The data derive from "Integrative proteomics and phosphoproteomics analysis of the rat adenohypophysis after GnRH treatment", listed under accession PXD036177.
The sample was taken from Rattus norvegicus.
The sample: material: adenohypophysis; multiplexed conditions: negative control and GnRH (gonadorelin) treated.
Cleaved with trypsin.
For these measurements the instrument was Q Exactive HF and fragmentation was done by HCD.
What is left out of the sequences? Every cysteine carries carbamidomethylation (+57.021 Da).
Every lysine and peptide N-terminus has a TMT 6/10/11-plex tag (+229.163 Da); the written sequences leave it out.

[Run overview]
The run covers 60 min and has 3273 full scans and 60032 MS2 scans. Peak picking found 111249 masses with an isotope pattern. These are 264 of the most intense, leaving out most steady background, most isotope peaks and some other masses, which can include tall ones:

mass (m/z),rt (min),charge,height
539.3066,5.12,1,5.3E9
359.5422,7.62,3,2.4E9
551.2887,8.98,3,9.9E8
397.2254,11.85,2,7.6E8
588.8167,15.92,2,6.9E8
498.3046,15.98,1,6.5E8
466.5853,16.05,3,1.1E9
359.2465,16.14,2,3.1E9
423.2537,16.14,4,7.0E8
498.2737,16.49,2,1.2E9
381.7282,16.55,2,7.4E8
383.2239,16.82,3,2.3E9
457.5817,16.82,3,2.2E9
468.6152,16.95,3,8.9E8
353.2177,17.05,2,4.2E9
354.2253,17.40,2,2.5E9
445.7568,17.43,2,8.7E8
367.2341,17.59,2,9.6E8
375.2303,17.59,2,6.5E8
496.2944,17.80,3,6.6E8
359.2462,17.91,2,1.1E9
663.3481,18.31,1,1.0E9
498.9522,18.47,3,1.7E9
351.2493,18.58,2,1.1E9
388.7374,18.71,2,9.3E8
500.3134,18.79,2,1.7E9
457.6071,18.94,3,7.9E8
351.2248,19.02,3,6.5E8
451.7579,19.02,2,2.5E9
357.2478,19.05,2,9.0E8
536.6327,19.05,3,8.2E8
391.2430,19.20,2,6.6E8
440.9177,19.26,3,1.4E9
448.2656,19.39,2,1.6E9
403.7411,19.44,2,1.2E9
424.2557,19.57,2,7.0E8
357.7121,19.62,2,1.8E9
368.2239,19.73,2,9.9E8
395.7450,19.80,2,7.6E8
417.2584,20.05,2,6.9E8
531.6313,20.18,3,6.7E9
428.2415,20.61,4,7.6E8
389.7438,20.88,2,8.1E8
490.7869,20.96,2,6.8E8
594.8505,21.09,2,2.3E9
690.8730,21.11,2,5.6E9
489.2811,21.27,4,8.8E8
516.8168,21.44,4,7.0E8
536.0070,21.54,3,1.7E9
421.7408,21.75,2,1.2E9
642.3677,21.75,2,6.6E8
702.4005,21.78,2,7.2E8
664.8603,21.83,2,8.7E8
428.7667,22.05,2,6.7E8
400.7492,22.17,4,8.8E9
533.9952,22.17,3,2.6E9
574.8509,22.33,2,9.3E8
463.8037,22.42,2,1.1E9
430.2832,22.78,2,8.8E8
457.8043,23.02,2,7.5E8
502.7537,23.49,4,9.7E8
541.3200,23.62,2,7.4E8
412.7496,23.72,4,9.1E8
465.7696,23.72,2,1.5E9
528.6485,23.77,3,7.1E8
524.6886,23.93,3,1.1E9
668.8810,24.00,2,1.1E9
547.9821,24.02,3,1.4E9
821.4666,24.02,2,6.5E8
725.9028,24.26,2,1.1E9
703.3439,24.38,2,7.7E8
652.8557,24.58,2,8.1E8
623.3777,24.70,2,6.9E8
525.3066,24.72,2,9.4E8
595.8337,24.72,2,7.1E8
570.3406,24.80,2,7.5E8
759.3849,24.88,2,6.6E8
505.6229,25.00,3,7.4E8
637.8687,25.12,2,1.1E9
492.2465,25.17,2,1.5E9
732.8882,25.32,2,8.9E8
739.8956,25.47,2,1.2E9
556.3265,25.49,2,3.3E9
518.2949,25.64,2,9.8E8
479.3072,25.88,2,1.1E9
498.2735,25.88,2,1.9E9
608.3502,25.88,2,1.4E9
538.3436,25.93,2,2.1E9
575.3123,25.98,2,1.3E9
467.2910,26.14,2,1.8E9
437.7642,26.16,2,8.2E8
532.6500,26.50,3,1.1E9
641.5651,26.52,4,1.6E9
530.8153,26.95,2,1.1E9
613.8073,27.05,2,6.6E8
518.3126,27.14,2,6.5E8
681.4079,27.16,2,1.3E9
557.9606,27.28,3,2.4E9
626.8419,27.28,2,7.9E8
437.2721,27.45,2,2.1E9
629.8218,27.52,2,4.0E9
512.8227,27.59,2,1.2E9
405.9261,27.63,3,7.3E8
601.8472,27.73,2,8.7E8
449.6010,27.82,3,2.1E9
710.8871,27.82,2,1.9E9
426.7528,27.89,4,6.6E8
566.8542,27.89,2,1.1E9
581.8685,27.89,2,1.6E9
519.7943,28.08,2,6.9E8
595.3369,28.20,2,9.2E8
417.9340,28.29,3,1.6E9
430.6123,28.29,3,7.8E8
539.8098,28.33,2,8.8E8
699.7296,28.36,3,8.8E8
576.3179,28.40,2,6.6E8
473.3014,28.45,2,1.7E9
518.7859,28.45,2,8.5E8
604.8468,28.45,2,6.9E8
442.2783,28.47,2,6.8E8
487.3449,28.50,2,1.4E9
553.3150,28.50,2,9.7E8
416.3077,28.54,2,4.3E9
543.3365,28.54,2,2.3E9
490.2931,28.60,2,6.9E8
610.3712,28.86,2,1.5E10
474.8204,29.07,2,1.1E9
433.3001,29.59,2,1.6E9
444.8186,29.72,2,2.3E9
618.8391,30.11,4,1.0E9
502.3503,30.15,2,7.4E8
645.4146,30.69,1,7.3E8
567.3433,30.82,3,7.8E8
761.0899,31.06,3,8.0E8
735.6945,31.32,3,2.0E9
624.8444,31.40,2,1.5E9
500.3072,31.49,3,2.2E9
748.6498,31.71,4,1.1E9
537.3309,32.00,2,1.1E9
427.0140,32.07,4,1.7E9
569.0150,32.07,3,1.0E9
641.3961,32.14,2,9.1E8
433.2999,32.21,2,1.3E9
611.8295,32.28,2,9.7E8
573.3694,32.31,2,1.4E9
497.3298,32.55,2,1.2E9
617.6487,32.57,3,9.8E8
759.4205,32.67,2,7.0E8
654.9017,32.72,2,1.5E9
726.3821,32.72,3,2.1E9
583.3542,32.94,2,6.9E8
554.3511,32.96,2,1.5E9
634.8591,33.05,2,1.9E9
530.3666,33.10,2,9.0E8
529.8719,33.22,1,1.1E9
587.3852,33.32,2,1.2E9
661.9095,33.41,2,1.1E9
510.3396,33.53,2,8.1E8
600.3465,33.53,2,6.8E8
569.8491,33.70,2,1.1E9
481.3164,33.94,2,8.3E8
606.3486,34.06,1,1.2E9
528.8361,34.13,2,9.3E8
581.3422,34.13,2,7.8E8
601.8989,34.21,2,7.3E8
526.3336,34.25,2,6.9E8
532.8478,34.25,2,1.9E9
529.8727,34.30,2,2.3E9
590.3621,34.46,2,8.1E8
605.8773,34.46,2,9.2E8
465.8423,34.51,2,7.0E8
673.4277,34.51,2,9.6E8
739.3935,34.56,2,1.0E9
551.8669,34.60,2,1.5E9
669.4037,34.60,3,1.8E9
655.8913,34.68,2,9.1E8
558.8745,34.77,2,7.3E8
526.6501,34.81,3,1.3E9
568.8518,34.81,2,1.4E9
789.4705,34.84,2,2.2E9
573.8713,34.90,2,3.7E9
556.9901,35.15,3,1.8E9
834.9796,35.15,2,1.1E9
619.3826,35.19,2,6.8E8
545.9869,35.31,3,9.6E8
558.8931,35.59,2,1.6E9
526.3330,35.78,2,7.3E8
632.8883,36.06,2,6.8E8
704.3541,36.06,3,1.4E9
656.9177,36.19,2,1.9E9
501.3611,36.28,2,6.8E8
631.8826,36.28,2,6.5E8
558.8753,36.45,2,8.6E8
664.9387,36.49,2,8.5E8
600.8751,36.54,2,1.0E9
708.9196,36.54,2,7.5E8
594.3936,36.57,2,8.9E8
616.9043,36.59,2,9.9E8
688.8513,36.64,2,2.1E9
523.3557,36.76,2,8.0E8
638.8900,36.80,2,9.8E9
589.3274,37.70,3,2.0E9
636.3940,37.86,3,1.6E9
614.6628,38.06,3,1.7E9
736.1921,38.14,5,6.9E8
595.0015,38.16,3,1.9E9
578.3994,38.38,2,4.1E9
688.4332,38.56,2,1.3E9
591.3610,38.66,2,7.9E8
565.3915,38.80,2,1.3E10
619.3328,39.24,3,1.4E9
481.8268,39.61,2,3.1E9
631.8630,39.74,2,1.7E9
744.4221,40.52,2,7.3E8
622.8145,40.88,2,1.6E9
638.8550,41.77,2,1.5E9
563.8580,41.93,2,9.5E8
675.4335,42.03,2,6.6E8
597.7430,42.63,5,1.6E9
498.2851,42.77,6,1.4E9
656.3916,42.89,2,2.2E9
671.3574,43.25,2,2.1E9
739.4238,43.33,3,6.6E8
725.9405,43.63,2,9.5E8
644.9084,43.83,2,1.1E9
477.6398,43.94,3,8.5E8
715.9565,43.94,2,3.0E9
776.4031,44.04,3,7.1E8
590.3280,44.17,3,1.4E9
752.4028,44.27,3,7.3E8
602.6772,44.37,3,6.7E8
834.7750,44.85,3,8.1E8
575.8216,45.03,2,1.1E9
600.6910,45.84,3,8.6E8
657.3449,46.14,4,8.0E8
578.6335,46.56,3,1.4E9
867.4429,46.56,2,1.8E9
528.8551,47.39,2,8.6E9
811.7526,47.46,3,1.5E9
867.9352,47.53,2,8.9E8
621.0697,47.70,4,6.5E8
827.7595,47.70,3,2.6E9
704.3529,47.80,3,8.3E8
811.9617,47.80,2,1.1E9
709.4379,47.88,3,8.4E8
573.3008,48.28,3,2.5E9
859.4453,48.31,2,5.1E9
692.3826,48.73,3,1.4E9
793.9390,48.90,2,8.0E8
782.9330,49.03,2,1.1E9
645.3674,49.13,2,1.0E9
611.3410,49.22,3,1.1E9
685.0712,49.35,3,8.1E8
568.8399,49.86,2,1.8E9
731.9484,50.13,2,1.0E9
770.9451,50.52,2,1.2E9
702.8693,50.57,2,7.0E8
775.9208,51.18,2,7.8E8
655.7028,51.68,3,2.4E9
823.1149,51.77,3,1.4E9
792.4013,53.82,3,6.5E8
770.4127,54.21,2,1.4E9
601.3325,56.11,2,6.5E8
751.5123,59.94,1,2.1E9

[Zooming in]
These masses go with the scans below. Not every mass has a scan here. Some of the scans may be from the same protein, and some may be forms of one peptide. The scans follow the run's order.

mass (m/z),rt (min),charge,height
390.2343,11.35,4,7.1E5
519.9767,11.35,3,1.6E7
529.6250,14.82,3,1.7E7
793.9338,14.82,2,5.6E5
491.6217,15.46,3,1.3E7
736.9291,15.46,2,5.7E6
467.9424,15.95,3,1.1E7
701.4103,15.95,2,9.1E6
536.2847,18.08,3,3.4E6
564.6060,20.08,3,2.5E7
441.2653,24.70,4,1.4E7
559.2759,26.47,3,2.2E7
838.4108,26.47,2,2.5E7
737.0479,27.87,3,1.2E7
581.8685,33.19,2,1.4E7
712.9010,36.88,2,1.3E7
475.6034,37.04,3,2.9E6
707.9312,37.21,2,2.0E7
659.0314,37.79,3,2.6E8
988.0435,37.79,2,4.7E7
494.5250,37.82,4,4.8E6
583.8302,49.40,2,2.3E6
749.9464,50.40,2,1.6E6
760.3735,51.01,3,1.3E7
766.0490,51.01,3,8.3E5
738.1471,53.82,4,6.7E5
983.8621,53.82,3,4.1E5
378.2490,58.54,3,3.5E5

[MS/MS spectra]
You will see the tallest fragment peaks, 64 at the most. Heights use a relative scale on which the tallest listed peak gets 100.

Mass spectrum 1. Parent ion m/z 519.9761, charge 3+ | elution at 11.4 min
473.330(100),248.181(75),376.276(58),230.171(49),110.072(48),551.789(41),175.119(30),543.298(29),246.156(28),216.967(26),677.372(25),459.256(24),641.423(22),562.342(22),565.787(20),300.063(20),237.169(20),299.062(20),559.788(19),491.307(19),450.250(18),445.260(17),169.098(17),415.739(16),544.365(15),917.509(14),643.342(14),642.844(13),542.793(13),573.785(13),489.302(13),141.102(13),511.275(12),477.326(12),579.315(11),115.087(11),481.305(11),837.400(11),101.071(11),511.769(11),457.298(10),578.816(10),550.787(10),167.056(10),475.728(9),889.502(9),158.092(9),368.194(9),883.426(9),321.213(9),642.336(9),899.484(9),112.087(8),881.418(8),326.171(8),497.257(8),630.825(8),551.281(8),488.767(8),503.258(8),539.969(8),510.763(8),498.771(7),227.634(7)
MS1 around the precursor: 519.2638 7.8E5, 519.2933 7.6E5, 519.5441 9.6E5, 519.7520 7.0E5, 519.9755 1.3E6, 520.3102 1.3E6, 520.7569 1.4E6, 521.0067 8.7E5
Ranked matches: {"RGASAASSPAPK": "90%"}
From: H1.10 linker histone (H1f10, D3ZIX4)
Matched peaks: 376.28 (y1); 473.33 (y2); 237.17 (y2++); 544.37 (y3); 641.42 (y4); 321.21 (y4++); 415.74 (b7++); 917.51 (b8); 459.26 (b8++); 543.30 (b10++); 899.48 (b8-H2O); 450.25 (b8-H2O++); 498.77 (b9-H2O++); 889.50 (a8); 112.09 (immonium R-NH3); 230.17 (cleaved tag)

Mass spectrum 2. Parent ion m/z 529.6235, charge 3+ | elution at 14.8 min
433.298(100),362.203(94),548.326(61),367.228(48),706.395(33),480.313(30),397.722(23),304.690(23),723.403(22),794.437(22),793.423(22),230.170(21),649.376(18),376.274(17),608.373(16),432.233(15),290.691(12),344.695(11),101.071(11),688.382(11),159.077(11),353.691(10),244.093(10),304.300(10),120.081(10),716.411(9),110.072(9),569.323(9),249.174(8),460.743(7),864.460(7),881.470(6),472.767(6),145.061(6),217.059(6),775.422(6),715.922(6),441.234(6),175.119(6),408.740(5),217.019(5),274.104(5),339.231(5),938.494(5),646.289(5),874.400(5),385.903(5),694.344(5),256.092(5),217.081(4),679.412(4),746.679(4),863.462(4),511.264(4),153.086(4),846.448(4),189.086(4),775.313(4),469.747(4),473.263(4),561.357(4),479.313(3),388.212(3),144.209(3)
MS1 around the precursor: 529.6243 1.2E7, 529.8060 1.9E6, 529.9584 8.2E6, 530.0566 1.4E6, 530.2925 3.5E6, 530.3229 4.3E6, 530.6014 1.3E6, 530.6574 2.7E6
Ranked matches: {"HLQDASGTDGK": "99%"}
From: Protein GPR108 (Gpr108, Q6P6V6)
Matched peaks: 376.27 (y1); 433.30 (y2); 548.33 (y3); 649.38 (y4); 706.40 (y5); 793.42 (y6); 864.46 (y7); 367.23 (b1); 480.31 (b2); 608.37 (b3); 304.69 (b3++); 723.40 (b4); 362.20 (b4++); 794.44 (b5); 397.72 (b5++); 881.47 (b6); 441.23 (b6++); 938.49 (b7); 469.75 (b7++); 688.38 (y5-H2O); 344.70 (y5-H2O++); 775.42 (y6-H2O); 388.21 (y6-H2O++); 846.45 (y7-H2O); 353.69 (b4-NH3++); 863.46 (b6-H2O); 432.23 (b6-H2O++); 460.74 (b7-H2O++); 511.26 (b8-H2O++); 339.23 (a1); 145.06 (int. SG); 159.08 (int. AS); 189.09 (int. TD-CO); 217.08 (int. TD); 244.09 (int. QD); 256.09 (int. DAS-H2O); 274.10 (int. DAS); 101.07 (immonium Q); 110.07 (immonium H); 230.17 (cleaved tag)

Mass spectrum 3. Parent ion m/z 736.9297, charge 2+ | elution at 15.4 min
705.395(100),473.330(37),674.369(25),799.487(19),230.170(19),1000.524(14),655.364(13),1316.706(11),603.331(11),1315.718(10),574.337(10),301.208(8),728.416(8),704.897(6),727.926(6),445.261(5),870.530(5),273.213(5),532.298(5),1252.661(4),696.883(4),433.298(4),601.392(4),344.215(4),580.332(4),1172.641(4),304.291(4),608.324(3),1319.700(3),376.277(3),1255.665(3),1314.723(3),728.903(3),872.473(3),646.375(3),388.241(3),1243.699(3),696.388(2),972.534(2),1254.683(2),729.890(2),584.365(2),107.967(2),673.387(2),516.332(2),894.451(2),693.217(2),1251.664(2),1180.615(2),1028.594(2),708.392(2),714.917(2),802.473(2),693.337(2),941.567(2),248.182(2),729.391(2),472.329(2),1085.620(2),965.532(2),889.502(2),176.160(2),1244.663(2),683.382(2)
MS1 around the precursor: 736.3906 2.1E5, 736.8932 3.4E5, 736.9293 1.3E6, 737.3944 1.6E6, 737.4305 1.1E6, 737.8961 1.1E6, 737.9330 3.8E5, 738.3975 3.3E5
Ranked matches: {"ASGSAAPTQPK": "99%"}
From: H1.10 linker histone (H1f10, D3ZIX4)
Matched peaks: 376.28 (y1); 473.33 (y2); 601.39 (y3); 799.49 (y5); 870.53 (y6); 941.57 (y7); 1028.59 (y8); 1085.62 (y9); 1172.64 (y10); 301.21 (b1); 388.24 (b2); 445.26 (b3); 532.30 (b4); 603.33 (b5); 674.37 (b6); 872.47 (b8); 1000.52 (b9); 584.37 (y3-NH3); 273.21 (a1); 646.38 (a6); 972.53 (a9); 727.93 (prec-H2O++); 728.42 (prec-NH3++); 230.17 (cleaved tag)

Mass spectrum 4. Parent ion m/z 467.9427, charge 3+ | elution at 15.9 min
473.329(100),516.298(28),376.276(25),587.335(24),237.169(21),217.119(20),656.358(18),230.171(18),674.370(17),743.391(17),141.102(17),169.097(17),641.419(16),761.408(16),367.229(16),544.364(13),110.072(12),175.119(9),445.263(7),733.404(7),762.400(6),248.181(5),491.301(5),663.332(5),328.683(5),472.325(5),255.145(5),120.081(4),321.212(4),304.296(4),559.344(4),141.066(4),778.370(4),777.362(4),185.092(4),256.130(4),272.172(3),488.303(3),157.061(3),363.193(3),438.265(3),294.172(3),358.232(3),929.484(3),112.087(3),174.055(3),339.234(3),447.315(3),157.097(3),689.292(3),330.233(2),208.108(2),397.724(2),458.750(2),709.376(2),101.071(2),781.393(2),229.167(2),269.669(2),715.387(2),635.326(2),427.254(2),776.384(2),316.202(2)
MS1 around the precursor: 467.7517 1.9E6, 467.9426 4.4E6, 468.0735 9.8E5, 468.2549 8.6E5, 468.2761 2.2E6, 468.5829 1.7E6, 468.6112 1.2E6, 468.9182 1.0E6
Against scan 1, this peptide measures about 156.10 Da lighter. Recurring here: that scan's y1, y2, y2++, y3, y4 and y4++. Moved by the same mass: scan 1's b8 to 761.41 (b7 here).
Ranked matches: {"GASAASSPAPK": "99%"}
From: H1.10 linker histone (H1f10, D3ZIX4)
Matched peaks: 376.28 (y1); 473.33 (y2); 237.17 (y2++); 544.36 (y3); 641.42 (y4); 321.21 (y4++); 358.23 (b2); 445.26 (b3); 516.30 (b4); 587.34 (b5); 674.37 (b6); 761.41 (b7); 929.48 (b9); 427.25 (b3-H2O); 656.36 (b6-H2O); 743.39 (b7-H2O); 330.23 (a2); 488.30 (a4); 559.34 (a5); 733.40 (a7); 141.10 (int. PA-CO); 157.10 (int. SP-CO); 169.10 (int. PA); 185.09 (int. SP); 256.13 (int. SPA); 230.17 (cleaved tag)

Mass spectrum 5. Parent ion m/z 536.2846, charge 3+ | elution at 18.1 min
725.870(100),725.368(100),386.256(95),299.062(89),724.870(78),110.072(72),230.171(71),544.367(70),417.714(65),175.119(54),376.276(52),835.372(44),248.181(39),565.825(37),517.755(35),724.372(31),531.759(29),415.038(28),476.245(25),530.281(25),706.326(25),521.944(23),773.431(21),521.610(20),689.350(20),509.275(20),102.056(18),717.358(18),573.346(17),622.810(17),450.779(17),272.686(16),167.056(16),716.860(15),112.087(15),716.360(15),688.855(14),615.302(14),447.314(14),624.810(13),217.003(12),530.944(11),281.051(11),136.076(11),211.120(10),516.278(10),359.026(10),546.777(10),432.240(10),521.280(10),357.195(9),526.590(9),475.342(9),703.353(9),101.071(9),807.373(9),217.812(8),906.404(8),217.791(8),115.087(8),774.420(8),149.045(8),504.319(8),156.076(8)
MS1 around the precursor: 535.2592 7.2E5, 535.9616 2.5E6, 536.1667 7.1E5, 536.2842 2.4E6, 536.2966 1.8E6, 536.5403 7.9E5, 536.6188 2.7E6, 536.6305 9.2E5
Ranked matches: no reliable match

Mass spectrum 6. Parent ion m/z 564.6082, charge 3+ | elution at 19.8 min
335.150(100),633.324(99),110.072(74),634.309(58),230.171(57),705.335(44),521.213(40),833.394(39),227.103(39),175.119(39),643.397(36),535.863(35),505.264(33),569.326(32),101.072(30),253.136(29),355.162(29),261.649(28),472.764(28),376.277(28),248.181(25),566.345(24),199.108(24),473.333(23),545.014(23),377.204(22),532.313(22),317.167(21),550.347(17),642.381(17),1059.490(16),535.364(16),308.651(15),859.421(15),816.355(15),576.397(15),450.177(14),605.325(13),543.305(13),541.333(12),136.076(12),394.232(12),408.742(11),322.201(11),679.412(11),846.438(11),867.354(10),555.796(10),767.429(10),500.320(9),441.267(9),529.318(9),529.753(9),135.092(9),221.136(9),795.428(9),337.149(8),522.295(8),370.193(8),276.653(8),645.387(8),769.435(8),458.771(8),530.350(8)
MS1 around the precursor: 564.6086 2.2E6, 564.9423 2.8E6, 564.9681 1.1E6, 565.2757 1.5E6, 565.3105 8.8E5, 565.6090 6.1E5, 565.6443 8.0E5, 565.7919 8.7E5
Ranked matches: {"M[+15.9949]QQPEQALADCR": "99%"}
From: E3 ubiquitin-protein ligase CHIP (Stub1, A6HD62)
Matched peaks: 175.12 (y1); 335.15 (y2); 450.18 (y3); 521.21 (y4); 705.34 (y6); 833.39 (y7); 1059.49 (y9); 377.20 (b1); 505.26 (b2); 633.32 (b3); 859.42 (b5); 308.65 (y5-H2O++); 441.27 (b2-CH4SO); 569.33 (b3-CH4SO); 605.33 (a3); 337.15 (int. QPE-H2O); 355.16 (int. QPE); 101.07 (immonium Q); 230.17 (cleaved tag)

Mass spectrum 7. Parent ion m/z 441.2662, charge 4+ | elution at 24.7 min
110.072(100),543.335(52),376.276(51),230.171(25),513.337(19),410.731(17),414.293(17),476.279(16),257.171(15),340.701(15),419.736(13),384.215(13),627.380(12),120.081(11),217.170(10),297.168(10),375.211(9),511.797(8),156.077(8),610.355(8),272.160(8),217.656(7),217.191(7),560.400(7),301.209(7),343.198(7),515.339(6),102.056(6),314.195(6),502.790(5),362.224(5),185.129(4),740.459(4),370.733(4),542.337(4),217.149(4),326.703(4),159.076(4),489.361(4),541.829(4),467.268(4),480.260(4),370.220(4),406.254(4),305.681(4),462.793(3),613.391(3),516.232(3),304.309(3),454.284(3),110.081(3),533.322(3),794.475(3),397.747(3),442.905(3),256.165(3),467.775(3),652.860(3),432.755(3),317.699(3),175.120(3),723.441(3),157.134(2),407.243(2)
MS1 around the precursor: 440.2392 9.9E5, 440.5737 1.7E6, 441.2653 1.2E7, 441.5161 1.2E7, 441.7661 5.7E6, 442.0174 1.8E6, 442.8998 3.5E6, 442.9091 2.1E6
Ranked matches: {"ALEHSALAINHK": "99%"}
From: CTP synthase 2 (Ctps2, Q5U2N0)
Matched peaks: 376.28 (y1); 513.34 (y2); 257.17 (y2++); 627.38 (y3); 314.20 (y3++); 740.46 (y4); 370.73 (y4++); 406.25 (y5++); 462.79 (y6++); 541.83 (y8++); 610.36 (y9++); 407.24 (y9+++); 301.21 (b1); 414.29 (b2); 543.34 (b3); 340.70 (b4++); 384.22 (b5++); 419.74 (b6++); 476.28 (b7++); 511.80 (b8++); 305.68 (y3-NH3++); 723.44 (y4-NH3); 362.22 (y4-NH3++); 794.48 (y5-NH3); 397.75 (y5-NH3++); 454.28 (y6-NH3++); 533.32 (y8-NH3++); 375.21 (b5-H2O++); 410.73 (b6-H2O++); 467.27 (b7-H2O++); 502.79 (b8-H2O++); 515.34 (a3); 157.13 (int. AL-CO); 159.08 (int. SA); 185.13 (int. AL); 256.17 (int. ALA); 272.16 (int. SAL); 343.20 (int. SALA); 102.06 (immonium E); 110.07 (immonium H); 230.17 (cleaved tag)

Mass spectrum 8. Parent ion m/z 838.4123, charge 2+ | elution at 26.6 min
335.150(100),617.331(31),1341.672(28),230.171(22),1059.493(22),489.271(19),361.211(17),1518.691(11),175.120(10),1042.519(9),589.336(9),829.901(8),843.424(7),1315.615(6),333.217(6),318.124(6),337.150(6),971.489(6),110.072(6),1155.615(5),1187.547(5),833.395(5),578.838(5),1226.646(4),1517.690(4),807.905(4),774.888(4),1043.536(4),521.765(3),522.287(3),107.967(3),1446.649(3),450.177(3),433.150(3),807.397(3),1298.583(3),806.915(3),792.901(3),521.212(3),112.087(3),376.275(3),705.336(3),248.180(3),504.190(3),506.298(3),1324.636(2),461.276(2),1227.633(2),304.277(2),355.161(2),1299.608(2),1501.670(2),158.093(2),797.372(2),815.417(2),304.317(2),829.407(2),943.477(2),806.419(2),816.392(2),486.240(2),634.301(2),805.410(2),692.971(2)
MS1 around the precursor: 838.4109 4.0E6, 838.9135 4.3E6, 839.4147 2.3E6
Relative to scan 6, the neutral mass is about 15.99 Da lighter. The peaks in common include scan 6's y1, y2, y3, y4, y6, y7 and y9. Shifted by that mass: scan 6's b1 to 361.21, b2 to 489.27, b3 to 617.33, b5 to 843.42.
Ranked matches: {"MQQPEQALADCR": "99%"}
From: E3 ubiquitin-protein ligase CHIP (Stub1, A6HD62)
Matched peaks: 175.12 (y1); 335.15 (y2); 450.18 (y3); 521.21 (y4); 634.30 (y5); 705.34 (y6); 833.40 (y7); 1059.49 (y9); 1187.55 (y10); 1315.62 (y11); 361.21 (b1); 489.27 (b2); 617.33 (b3); 843.42 (b5); 971.49 (b6); 1042.52 (b7); 1155.62 (b8); 1226.65 (b9); 1341.67 (b10); 158.09 (y1-NH3); 318.12 (y2-NH3); 433.15 (y3-NH3); 504.19 (y4-NH3); 1298.58 (y11-NH3); 1324.64 (b10-NH3); 333.22 (a1); 461.28 (a2); 589.34 (a3); 829.41 (prec-H2O++); 829.90 (prec-NH3++); 337.15 (int. QPE-H2O); 355.16 (int. QPE); 112.09 (immonium R-NH3); 230.17 (cleaved tag)

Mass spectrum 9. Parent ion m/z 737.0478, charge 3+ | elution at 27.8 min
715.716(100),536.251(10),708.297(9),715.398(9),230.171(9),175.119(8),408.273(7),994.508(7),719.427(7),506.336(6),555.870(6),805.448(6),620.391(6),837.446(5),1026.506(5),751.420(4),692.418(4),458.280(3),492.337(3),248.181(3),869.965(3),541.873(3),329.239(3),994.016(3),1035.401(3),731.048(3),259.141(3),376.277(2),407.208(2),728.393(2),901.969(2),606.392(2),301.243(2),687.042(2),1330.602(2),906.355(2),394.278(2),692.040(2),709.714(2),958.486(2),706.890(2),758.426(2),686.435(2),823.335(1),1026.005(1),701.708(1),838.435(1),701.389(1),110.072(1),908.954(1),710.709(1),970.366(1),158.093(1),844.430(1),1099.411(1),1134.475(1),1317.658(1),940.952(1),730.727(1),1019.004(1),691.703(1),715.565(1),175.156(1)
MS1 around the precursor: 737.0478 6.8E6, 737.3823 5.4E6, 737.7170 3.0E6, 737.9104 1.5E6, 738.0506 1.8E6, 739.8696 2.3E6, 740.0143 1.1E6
Ranked matches: {"VEKPVVEM[+15.9949]DGDEMTR": "99%"}
From: Isocitrate dehydrogenase [NADP], mitochondrial (Idh2, P56574)
Matched peaks: 175.12 (y1); 407.21 (y3); 536.25 (y4); 708.30 (y6); 970.37 (y8); 1099.41 (y9); 940.95 (y14++); 329.24 (b1); 458.28 (b2); 408.27 (b3++); 506.34 (b5++); 555.87 (b6++); 620.39 (b7++); 751.42 (b9++); 837.45 (b11++); 901.97 (b12++); 158.09 (y1-NH3); 259.14 (y2-NH3); 1035.40 (y9-CH4SO); 1134.48 (y10-CH4SO); 1330.60 (y12-CH4SO); 908.95 (y14-CH4SO++); 958.49 (b13-H2O++); 301.24 (a1); 715.72 (prec-CH4SO+++); 731.05 (prec-H2O+++); 230.17 (cleaved tag)

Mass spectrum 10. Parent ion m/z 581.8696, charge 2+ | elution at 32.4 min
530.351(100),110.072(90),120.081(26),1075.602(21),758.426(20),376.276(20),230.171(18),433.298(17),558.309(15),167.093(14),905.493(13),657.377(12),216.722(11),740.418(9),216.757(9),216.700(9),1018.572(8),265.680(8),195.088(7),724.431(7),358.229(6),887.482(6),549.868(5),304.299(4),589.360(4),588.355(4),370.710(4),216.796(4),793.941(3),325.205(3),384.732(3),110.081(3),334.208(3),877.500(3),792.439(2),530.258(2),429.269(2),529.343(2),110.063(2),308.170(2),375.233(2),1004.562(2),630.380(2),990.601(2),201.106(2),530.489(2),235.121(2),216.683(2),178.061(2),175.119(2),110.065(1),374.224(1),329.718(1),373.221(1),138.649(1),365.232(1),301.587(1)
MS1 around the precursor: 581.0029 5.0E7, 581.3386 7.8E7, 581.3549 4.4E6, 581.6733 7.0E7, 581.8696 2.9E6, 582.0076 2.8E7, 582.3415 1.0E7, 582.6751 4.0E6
Ranked matches: no reliable match

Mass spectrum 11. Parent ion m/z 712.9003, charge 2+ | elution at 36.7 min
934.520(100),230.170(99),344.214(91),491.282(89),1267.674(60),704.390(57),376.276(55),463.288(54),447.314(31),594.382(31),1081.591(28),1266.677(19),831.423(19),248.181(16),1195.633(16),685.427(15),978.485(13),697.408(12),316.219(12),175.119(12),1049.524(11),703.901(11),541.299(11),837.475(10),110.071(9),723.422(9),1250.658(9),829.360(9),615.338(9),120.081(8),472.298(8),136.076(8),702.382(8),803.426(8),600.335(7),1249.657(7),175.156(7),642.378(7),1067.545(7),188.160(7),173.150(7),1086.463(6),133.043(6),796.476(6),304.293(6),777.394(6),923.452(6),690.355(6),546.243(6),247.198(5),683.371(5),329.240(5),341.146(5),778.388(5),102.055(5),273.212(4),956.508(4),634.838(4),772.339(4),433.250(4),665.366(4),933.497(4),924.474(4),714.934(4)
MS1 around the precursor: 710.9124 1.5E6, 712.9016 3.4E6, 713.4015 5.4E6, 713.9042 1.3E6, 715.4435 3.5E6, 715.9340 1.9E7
Ranked matches: {"NFPNEFAK": "99%"}
From: Density-regulated protein (Denr, B0BNB2)
Matched peaks: 376.28 (y1); 447.31 (y2); 594.38 (y3); 723.42 (y4); 837.48 (y5); 934.52 (y6); 1081.59 (y7); 541.30 (y7++); 344.21 (b1); 491.28 (b2); 702.38 (b4); 831.42 (b5); 978.49 (b6); 1049.52 (b7); 316.22 (a1); 463.29 (a2); 803.43 (a5); 703.90 (prec-H2O++); 704.39 (prec-NH3++); 341.15 (int. PNE); 102.06 (immonium E); 120.08 (immonium F); 230.17 (cleaved tag)

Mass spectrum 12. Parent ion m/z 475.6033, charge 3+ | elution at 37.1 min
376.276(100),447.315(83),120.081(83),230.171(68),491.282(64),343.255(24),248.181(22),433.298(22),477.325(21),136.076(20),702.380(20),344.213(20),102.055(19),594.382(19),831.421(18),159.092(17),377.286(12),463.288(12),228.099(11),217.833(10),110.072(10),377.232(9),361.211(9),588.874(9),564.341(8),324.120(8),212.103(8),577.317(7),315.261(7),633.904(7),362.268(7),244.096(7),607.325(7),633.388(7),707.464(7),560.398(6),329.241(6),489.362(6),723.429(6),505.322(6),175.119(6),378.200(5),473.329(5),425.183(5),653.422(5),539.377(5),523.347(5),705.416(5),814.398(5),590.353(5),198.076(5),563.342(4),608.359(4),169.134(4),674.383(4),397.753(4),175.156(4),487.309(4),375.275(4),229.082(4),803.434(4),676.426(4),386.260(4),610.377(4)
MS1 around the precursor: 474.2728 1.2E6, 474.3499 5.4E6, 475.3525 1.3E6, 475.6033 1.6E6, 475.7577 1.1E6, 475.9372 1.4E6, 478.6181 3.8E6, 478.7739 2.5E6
Same neutral mass as scan 11, in a different charge state and at about the same time. Recurring here: scan 11's b1, b2, b4, b5, y1, y2, y3 and y4.
Ranked matches: {"NFPNEFAK": "99%"}
From: Density-regulated protein (Denr, B0BNB2)
Matched peaks: 376.28 (y1); 447.32 (y2); 594.38 (y3); 723.43 (y4); 344.21 (b1); 491.28 (b2); 702.38 (b4); 831.42 (b5); 705.42 (y4-H2O); 814.40 (b5-NH3); 463.29 (a2); 674.38 (a4); 212.10 (int. PN); 102.06 (immonium E); 120.08 (immonium F); 230.17 (cleaved tag)

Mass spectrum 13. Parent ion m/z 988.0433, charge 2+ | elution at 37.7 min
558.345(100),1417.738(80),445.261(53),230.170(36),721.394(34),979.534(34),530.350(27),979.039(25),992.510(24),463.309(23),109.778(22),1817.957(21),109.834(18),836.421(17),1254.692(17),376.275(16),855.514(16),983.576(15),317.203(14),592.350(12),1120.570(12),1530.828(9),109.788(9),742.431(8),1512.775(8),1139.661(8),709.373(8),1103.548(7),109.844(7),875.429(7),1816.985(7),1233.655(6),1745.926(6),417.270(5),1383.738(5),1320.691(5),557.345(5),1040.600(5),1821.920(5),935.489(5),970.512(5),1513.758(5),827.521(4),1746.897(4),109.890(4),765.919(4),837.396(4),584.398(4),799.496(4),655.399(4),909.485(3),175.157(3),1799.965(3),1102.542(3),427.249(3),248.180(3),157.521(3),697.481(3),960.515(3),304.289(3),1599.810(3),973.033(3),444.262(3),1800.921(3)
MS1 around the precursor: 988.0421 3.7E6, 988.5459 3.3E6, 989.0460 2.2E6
Ranked matches: {"SQLPSLQGVDEESK": "99%"}
From: Prolactin (Prl, P01237)
Matched peaks: 376.28 (y1); 463.31 (y2); 592.35 (y3); 721.39 (y4); 836.42 (y5); 935.49 (y6); 992.51 (y7); 1120.57 (y8); 1233.66 (y9); 1320.69 (y10); 1417.74 (y11); 709.37 (y11++); 1530.83 (y12); 765.92 (y12++); 317.20 (b1); 445.26 (b2); 558.35 (b3); 655.40 (b4); 742.43 (b5); 855.51 (b6); 983.58 (b7); 1040.60 (b8); 1139.66 (b9); 1254.69 (b10); 1383.74 (b11); 1512.78 (b12); 1599.81 (b13); 1103.55 (y8-NH3); 427.25 (b2-H2O); 417.27 (a2); 530.35 (a3); 827.52 (a6); 979.04 (prec-H2O++); 979.53 (prec-NH3++); 230.17 (cleaved tag)

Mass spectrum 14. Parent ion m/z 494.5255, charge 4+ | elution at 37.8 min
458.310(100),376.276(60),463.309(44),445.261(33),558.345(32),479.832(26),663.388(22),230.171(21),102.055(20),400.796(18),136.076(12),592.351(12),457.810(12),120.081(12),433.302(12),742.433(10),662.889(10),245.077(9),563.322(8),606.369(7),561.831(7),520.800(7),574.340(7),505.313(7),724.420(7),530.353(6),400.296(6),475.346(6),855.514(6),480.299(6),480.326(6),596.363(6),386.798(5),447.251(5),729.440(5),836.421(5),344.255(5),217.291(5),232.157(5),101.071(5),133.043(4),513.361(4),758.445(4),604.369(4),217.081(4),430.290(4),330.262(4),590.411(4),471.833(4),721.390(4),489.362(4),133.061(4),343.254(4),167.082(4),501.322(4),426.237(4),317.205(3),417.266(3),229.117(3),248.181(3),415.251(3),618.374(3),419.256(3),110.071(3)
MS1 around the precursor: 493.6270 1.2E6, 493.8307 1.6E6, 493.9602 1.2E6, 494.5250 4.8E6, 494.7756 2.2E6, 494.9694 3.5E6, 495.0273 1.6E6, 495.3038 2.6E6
The same neutral mass as scan 13, at another charge and at about the same time. Recurring here: scan 13's b3, b5, b6, y1, y2, y3, y4 and y5.
Ranked matches: {"SQLPSLQGVDEESK": "99%"}
From: Prolactin (Prl, P01237)
Matched peaks: 376.28 (y1); 463.31 (y2); 232.16 (y2++); 592.35 (y3); 721.39 (y4); 836.42 (y5); 317.21 (b1); 445.26 (b2); 558.35 (b3); 742.43 (b5); 855.51 (b6); 574.34 (y3-H2O); 724.42 (b5-H2O); 417.27 (a2); 530.35 (a3); 426.24 (int. QLPS); 101.07 (immonium Q); 102.06 (immonium E); 230.17 (cleaved tag)

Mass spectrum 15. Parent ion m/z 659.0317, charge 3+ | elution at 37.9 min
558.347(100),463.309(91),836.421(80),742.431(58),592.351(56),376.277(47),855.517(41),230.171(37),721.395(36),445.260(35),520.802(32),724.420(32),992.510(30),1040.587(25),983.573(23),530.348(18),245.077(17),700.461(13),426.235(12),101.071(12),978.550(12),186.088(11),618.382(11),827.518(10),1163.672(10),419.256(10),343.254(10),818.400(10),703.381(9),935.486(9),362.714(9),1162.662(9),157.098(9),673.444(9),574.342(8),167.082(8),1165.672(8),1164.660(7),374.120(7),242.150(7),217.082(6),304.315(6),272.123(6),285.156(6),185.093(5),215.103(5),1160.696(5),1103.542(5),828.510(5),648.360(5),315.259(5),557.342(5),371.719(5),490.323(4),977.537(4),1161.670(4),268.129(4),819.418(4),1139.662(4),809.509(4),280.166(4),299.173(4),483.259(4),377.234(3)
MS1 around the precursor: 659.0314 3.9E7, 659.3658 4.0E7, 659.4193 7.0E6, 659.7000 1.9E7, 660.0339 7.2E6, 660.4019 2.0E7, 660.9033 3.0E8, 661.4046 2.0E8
Same neutral mass as scan 14, at another charge and at about the same time. The peaks in common include that scan's b3, b5, b6, y1, y2, y3, y4 and y5.
Ranked matches: {"SQLPSLQGVDEESK": "99%"}
From: Prolactin (Prl, P01237)
Matched peaks: 376.28 (y1); 463.31 (y2); 592.35 (y3); 721.40 (y4); 836.42 (y5); 935.49 (y6); 992.51 (y7); 445.26 (b2); 558.35 (b3); 742.43 (b5); 855.52 (b6); 983.57 (b7); 1040.59 (b8); 1139.66 (b9); 574.34 (y3-H2O); 703.38 (y4-H2O); 1103.54 (y8-NH3); 724.42 (b5-H2O); 530.35 (a3); 827.52 (a6); 157.10 (int. GV); 167.08 (int. PS-H2O); 185.09 (int. PS); 186.09 (int. QG); 215.10 (int. VD); 217.08 (int. ES); 242.15 (int. QL); 245.08 (int. DE); 272.12 (int. GVD); 285.16 (int. QGV); 299.17 (int. LQG); 374.12 (int. DEE); 426.24 (int. QLPS); 483.26 (int. PSLQG); 101.07 (immonium Q); 230.17 (cleaved tag)

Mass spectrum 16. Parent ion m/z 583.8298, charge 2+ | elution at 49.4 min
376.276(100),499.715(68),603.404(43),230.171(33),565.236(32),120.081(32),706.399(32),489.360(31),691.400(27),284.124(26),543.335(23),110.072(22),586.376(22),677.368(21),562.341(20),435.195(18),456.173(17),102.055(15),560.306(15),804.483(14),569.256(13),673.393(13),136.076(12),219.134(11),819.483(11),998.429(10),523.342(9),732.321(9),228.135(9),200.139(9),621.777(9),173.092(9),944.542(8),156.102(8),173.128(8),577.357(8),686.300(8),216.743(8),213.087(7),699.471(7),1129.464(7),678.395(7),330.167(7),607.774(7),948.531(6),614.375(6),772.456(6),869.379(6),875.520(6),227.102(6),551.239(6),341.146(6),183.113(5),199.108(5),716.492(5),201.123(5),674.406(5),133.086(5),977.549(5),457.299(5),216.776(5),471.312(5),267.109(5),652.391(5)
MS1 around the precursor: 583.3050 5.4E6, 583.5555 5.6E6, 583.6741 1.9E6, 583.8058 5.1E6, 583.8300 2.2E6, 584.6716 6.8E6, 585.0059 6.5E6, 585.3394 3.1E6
Ranked matches: no confident match

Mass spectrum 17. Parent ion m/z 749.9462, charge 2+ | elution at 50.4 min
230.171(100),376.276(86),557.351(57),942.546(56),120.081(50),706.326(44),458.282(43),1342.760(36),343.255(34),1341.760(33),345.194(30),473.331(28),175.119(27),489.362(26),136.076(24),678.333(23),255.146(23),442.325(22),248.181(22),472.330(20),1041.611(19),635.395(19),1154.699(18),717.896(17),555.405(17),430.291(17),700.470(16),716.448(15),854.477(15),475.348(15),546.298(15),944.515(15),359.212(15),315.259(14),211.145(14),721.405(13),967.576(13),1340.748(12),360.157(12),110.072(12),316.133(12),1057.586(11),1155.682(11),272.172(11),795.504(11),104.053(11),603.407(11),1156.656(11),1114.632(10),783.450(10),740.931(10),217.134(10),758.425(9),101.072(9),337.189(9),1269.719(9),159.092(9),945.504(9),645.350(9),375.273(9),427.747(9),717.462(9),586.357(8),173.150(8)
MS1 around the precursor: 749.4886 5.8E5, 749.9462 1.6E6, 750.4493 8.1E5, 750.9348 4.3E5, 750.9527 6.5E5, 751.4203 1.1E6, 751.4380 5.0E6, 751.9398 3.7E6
Ranked matches: {"DIVPEALFLPR": "99%"}
From: Cadherin-6 (Q9JIW1)
Matched peaks: 175.12 (y1); 272.17 (y2); 716.45 (y6); 942.55 (y8); 1041.61 (y9); 1154.70 (y10); 345.19 (b1); 458.28 (b2); 557.35 (b3); 783.45 (b5); 854.48 (b6); 967.58 (b7); 1114.63 (b8); 255.15 (y2-NH3); 430.29 (a2); 740.93 (prec-H2O++); 120.08 (immonium F); 230.17 (cleaved tag)

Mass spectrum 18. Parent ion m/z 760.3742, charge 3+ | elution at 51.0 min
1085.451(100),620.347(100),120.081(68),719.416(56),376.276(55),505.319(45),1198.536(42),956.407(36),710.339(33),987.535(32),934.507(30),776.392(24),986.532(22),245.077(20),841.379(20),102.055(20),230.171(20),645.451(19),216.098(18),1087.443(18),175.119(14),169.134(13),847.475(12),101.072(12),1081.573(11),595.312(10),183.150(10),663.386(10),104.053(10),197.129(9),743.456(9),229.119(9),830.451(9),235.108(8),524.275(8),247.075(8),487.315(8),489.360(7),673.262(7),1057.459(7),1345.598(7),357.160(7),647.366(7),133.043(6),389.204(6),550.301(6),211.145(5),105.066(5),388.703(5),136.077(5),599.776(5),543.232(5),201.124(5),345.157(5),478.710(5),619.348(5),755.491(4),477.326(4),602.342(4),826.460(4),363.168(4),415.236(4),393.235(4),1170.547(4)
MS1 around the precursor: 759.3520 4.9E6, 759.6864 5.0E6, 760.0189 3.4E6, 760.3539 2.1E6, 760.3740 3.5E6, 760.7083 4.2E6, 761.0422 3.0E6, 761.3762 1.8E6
Ranked matches: {"YMADMN[+0.9840]ELFSQVDEK": "99%"}
From: E3 ubiquitin-protein ligase CHIP (Stub1, A6HD62)
Matched peaks: 376.28 (y1); 505.32 (y2); 620.35 (y3); 719.42 (y4); 847.48 (y5); 934.51 (y6); 1081.57 (y7); 393.24 (b1); 524.28 (b2); 595.31 (b3); 710.34 (b4); 841.38 (b5); 956.41 (b6); 1085.45 (b7); 1198.54 (b8); 1345.60 (b9); 602.34 (y3-H2O); 830.45 (y5-NH3); 415.24 (y5-H2O++); 1057.46 (a7); 1170.55 (a8); 216.10 (int. SQ); 235.11 (int. FS); 245.08 (int. N[+0.9840]E); 247.08 (int. DM); 345.16 (int. FSQ-H2O); 363.17 (int. FSQ); 101.07 (immonium Q); 102.06 (immonium E); 104.05 (immonium M); 120.08 (immonium F); 136.08 (immonium Y); 230.17 (cleaved tag)

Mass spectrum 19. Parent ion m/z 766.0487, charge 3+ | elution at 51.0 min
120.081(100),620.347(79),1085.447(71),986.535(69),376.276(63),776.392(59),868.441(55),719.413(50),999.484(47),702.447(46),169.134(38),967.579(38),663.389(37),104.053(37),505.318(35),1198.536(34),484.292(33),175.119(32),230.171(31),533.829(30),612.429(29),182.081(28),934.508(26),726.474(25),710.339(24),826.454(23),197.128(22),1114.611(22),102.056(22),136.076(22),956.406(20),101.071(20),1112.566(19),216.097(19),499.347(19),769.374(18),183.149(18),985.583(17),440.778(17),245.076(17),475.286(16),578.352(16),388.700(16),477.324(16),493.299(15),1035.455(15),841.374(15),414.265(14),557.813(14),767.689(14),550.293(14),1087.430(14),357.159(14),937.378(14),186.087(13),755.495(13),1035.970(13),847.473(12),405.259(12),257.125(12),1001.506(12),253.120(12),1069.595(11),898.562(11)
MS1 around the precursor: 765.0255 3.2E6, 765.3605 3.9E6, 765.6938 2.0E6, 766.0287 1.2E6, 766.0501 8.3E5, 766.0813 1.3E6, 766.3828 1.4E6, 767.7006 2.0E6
Ranked matches: {"YMADM[+15.9949]NELFSQVDEK selected as M+2": "95%"}
From: E3 ubiquitin-protein ligase CHIP (Stub1, A6HD62)
Matched peaks: 376.28 (y1); 505.32 (y2); 620.35 (y3); 719.41 (y4); 847.47 (y5); 934.51 (y6); 710.34 (b4); 101.07 (immonium Q); 102.06 (immonium E); 104.05 (immonium M); 120.08 (immonium F); 136.08 (immonium Y); 230.17 (cleaved tag)

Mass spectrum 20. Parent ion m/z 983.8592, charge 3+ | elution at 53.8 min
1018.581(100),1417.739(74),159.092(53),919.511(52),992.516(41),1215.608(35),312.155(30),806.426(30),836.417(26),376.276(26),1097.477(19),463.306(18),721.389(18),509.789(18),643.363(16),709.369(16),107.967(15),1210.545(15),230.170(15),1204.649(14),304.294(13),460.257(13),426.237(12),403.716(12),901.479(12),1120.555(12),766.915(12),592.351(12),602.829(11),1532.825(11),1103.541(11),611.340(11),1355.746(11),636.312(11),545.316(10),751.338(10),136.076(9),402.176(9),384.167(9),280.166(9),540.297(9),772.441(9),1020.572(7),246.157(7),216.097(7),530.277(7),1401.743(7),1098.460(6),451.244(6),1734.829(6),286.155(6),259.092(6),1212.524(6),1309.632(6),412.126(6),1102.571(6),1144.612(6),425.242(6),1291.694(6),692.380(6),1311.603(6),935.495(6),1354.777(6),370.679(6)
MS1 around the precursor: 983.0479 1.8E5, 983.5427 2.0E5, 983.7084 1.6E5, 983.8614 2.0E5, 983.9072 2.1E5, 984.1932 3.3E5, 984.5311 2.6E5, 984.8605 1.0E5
Relative to scan 15, the neutral mass is about 974.48 Da heavier. Recurring here: scan 15's y1, y2, y3, y4, y5, y6 and y7. Shifted by that mass: that scan's b3 to 1532.83 (b11 here).
Ranked matches: {"GNEIYLVWSQLPSLQGVDEESK": "99%"}
From: Prolactin (Prl, P01237)
Matched peaks: 376.28 (y1); 463.31 (y2); 592.35 (y3); 721.39 (y4); 836.42 (y5); 935.50 (y6); 992.52 (y7); 1120.56 (y8); 1417.74 (y11); 709.37 (y11++); 530.28 (b3); 643.36 (b4); 806.43 (b5); 919.51 (b6); 1018.58 (b7); 1204.65 (b8); 1291.69 (b9); 1532.83 (b11); 1102.57 (y8-H2O); 1103.54 (y8-NH3); 1401.74 (b10-H2O); 216.10 (int. SQ); 259.09 (int. EE); 286.16 (int. VW); 384.17 (int. WSQ-H2O); 402.18 (int. WSQ); 426.24 (int. SQLP); 136.08 (immonium Y); 159.09 (immonium W); 230.17 (cleaved tag)

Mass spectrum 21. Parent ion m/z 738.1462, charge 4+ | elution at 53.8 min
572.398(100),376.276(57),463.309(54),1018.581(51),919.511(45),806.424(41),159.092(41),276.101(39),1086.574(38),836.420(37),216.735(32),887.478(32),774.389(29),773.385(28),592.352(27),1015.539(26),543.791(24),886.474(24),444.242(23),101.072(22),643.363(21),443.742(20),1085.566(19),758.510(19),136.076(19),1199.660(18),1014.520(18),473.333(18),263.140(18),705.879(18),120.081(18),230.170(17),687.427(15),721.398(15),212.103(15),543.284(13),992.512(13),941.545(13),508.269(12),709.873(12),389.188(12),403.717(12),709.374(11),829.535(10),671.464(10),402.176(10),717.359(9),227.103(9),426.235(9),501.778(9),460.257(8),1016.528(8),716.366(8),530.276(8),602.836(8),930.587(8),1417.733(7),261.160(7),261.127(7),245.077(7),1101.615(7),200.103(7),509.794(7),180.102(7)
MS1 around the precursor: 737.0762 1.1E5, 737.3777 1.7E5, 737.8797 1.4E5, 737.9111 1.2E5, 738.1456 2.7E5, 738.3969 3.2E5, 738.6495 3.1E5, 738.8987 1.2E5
The same neutral mass as scan 20, in a different charge state and at about the same time. Recurring here: that scan's y1, y2, y3, y4, y5, y7, y11 and y11++.
Ranked matches: {"GNEIYLVWSQLPSLQGVDEESK": "99%"}
From: Prolactin (Prl, P01237)
Matched peaks: 376.28 (y1); 463.31 (y2); 592.35 (y3); 721.40 (y4); 836.42 (y5); 992.51 (y7); 1417.73 (y11); 709.37 (y11++); 530.28 (b3); 643.36 (b4); 806.42 (b5); 919.51 (b6); 1018.58 (b7); 402.18 (int. WSQ); 426.24 (int. SQLP); 101.07 (immonium Q); 136.08 (immonium Y); 159.09 (immonium W); 230.17 (cleaved tag); 709.87 (y11++ iso1)

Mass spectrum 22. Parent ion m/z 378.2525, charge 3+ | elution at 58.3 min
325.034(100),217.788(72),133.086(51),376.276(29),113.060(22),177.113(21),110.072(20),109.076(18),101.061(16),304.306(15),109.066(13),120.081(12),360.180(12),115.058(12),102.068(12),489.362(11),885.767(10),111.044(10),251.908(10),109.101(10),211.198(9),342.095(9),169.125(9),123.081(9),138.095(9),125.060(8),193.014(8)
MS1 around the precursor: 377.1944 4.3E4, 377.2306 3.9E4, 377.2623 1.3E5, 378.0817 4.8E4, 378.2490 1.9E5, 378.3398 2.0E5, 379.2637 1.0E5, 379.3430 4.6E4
Ranked matches: no confident match

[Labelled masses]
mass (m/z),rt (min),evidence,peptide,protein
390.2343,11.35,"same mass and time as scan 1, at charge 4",RGASAASSPAPK,H1f10
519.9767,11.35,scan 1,RGASAASSPAPK,H1f10
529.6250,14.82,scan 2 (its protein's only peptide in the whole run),HLQDASGTDGK,Gpr108 (rests on one peptide)
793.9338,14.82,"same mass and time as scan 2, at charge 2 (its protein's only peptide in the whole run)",HLQDASGTDGK,Gpr108 (rests on one peptide)
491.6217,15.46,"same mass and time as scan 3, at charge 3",ASGSAAPTQPK,H1f10
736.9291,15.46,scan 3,ASGSAAPTQPK,H1f10
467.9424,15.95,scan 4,GASAASSPAPK,H1f10
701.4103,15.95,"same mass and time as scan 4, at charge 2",GASAASSPAPK,H1f10
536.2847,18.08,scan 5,no label,-
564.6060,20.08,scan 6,M[+15.9949]QQPEQALADCR,Stub1
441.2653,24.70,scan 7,ALEHSALAINHK,Ctps2
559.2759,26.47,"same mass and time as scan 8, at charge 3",MQQPEQALADCR,Stub1
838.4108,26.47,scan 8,MQQPEQALADCR,Stub1
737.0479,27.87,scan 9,VEKPVVEM[+15.9949]DGDEMTR,Idh2
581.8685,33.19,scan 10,no label,-
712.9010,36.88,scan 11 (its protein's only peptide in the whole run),NFPNEFAK,Denr (rests on one peptide)
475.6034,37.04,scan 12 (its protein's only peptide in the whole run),NFPNEFAK,Denr (rests on one peptide)
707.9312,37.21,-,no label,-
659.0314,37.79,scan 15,SQLPSLQGVDEESK,Prl
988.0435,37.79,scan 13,SQLPSLQGVDEESK,Prl
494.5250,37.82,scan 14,SQLPSLQGVDEESK,Prl
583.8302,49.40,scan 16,no label,-
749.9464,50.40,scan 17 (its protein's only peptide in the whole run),DIVPEALFLPR,Cadherin-6 (Q9JIW1) (rests on one peptide)
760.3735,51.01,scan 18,YMADMN[+0.9840]ELFSQVDEK,Stub1
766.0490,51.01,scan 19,YMADM[+15.9949]NELFSQVDEK selected as M+2,Stub1
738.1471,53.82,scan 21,GNEIYLVWSQLPSLQGVDEESK,Prl
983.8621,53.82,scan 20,GNEIYLVWSQLPSLQGVDEESK,Prl
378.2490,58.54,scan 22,no label,-

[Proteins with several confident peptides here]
- Scans 1, 3 and 4: 3 peptides of H1.10 linker histone (H1f10, D3ZIX4). These scans cover residues 24-34 and 127-138 of its 252 residues.
- Scans 6, 8, 18 and 19: 2 peptides of E3 ubiquitin-protein ligase CHIP (Stub1, A6HD62). These scans cover residues 74-85 and 208-222 of its 304 residues.
- Scans 13, 14, 15, 20 and 21: 2 peptides of Prolactin (Prl, P01237). These scans cover residues 170-191 of its 226 residues.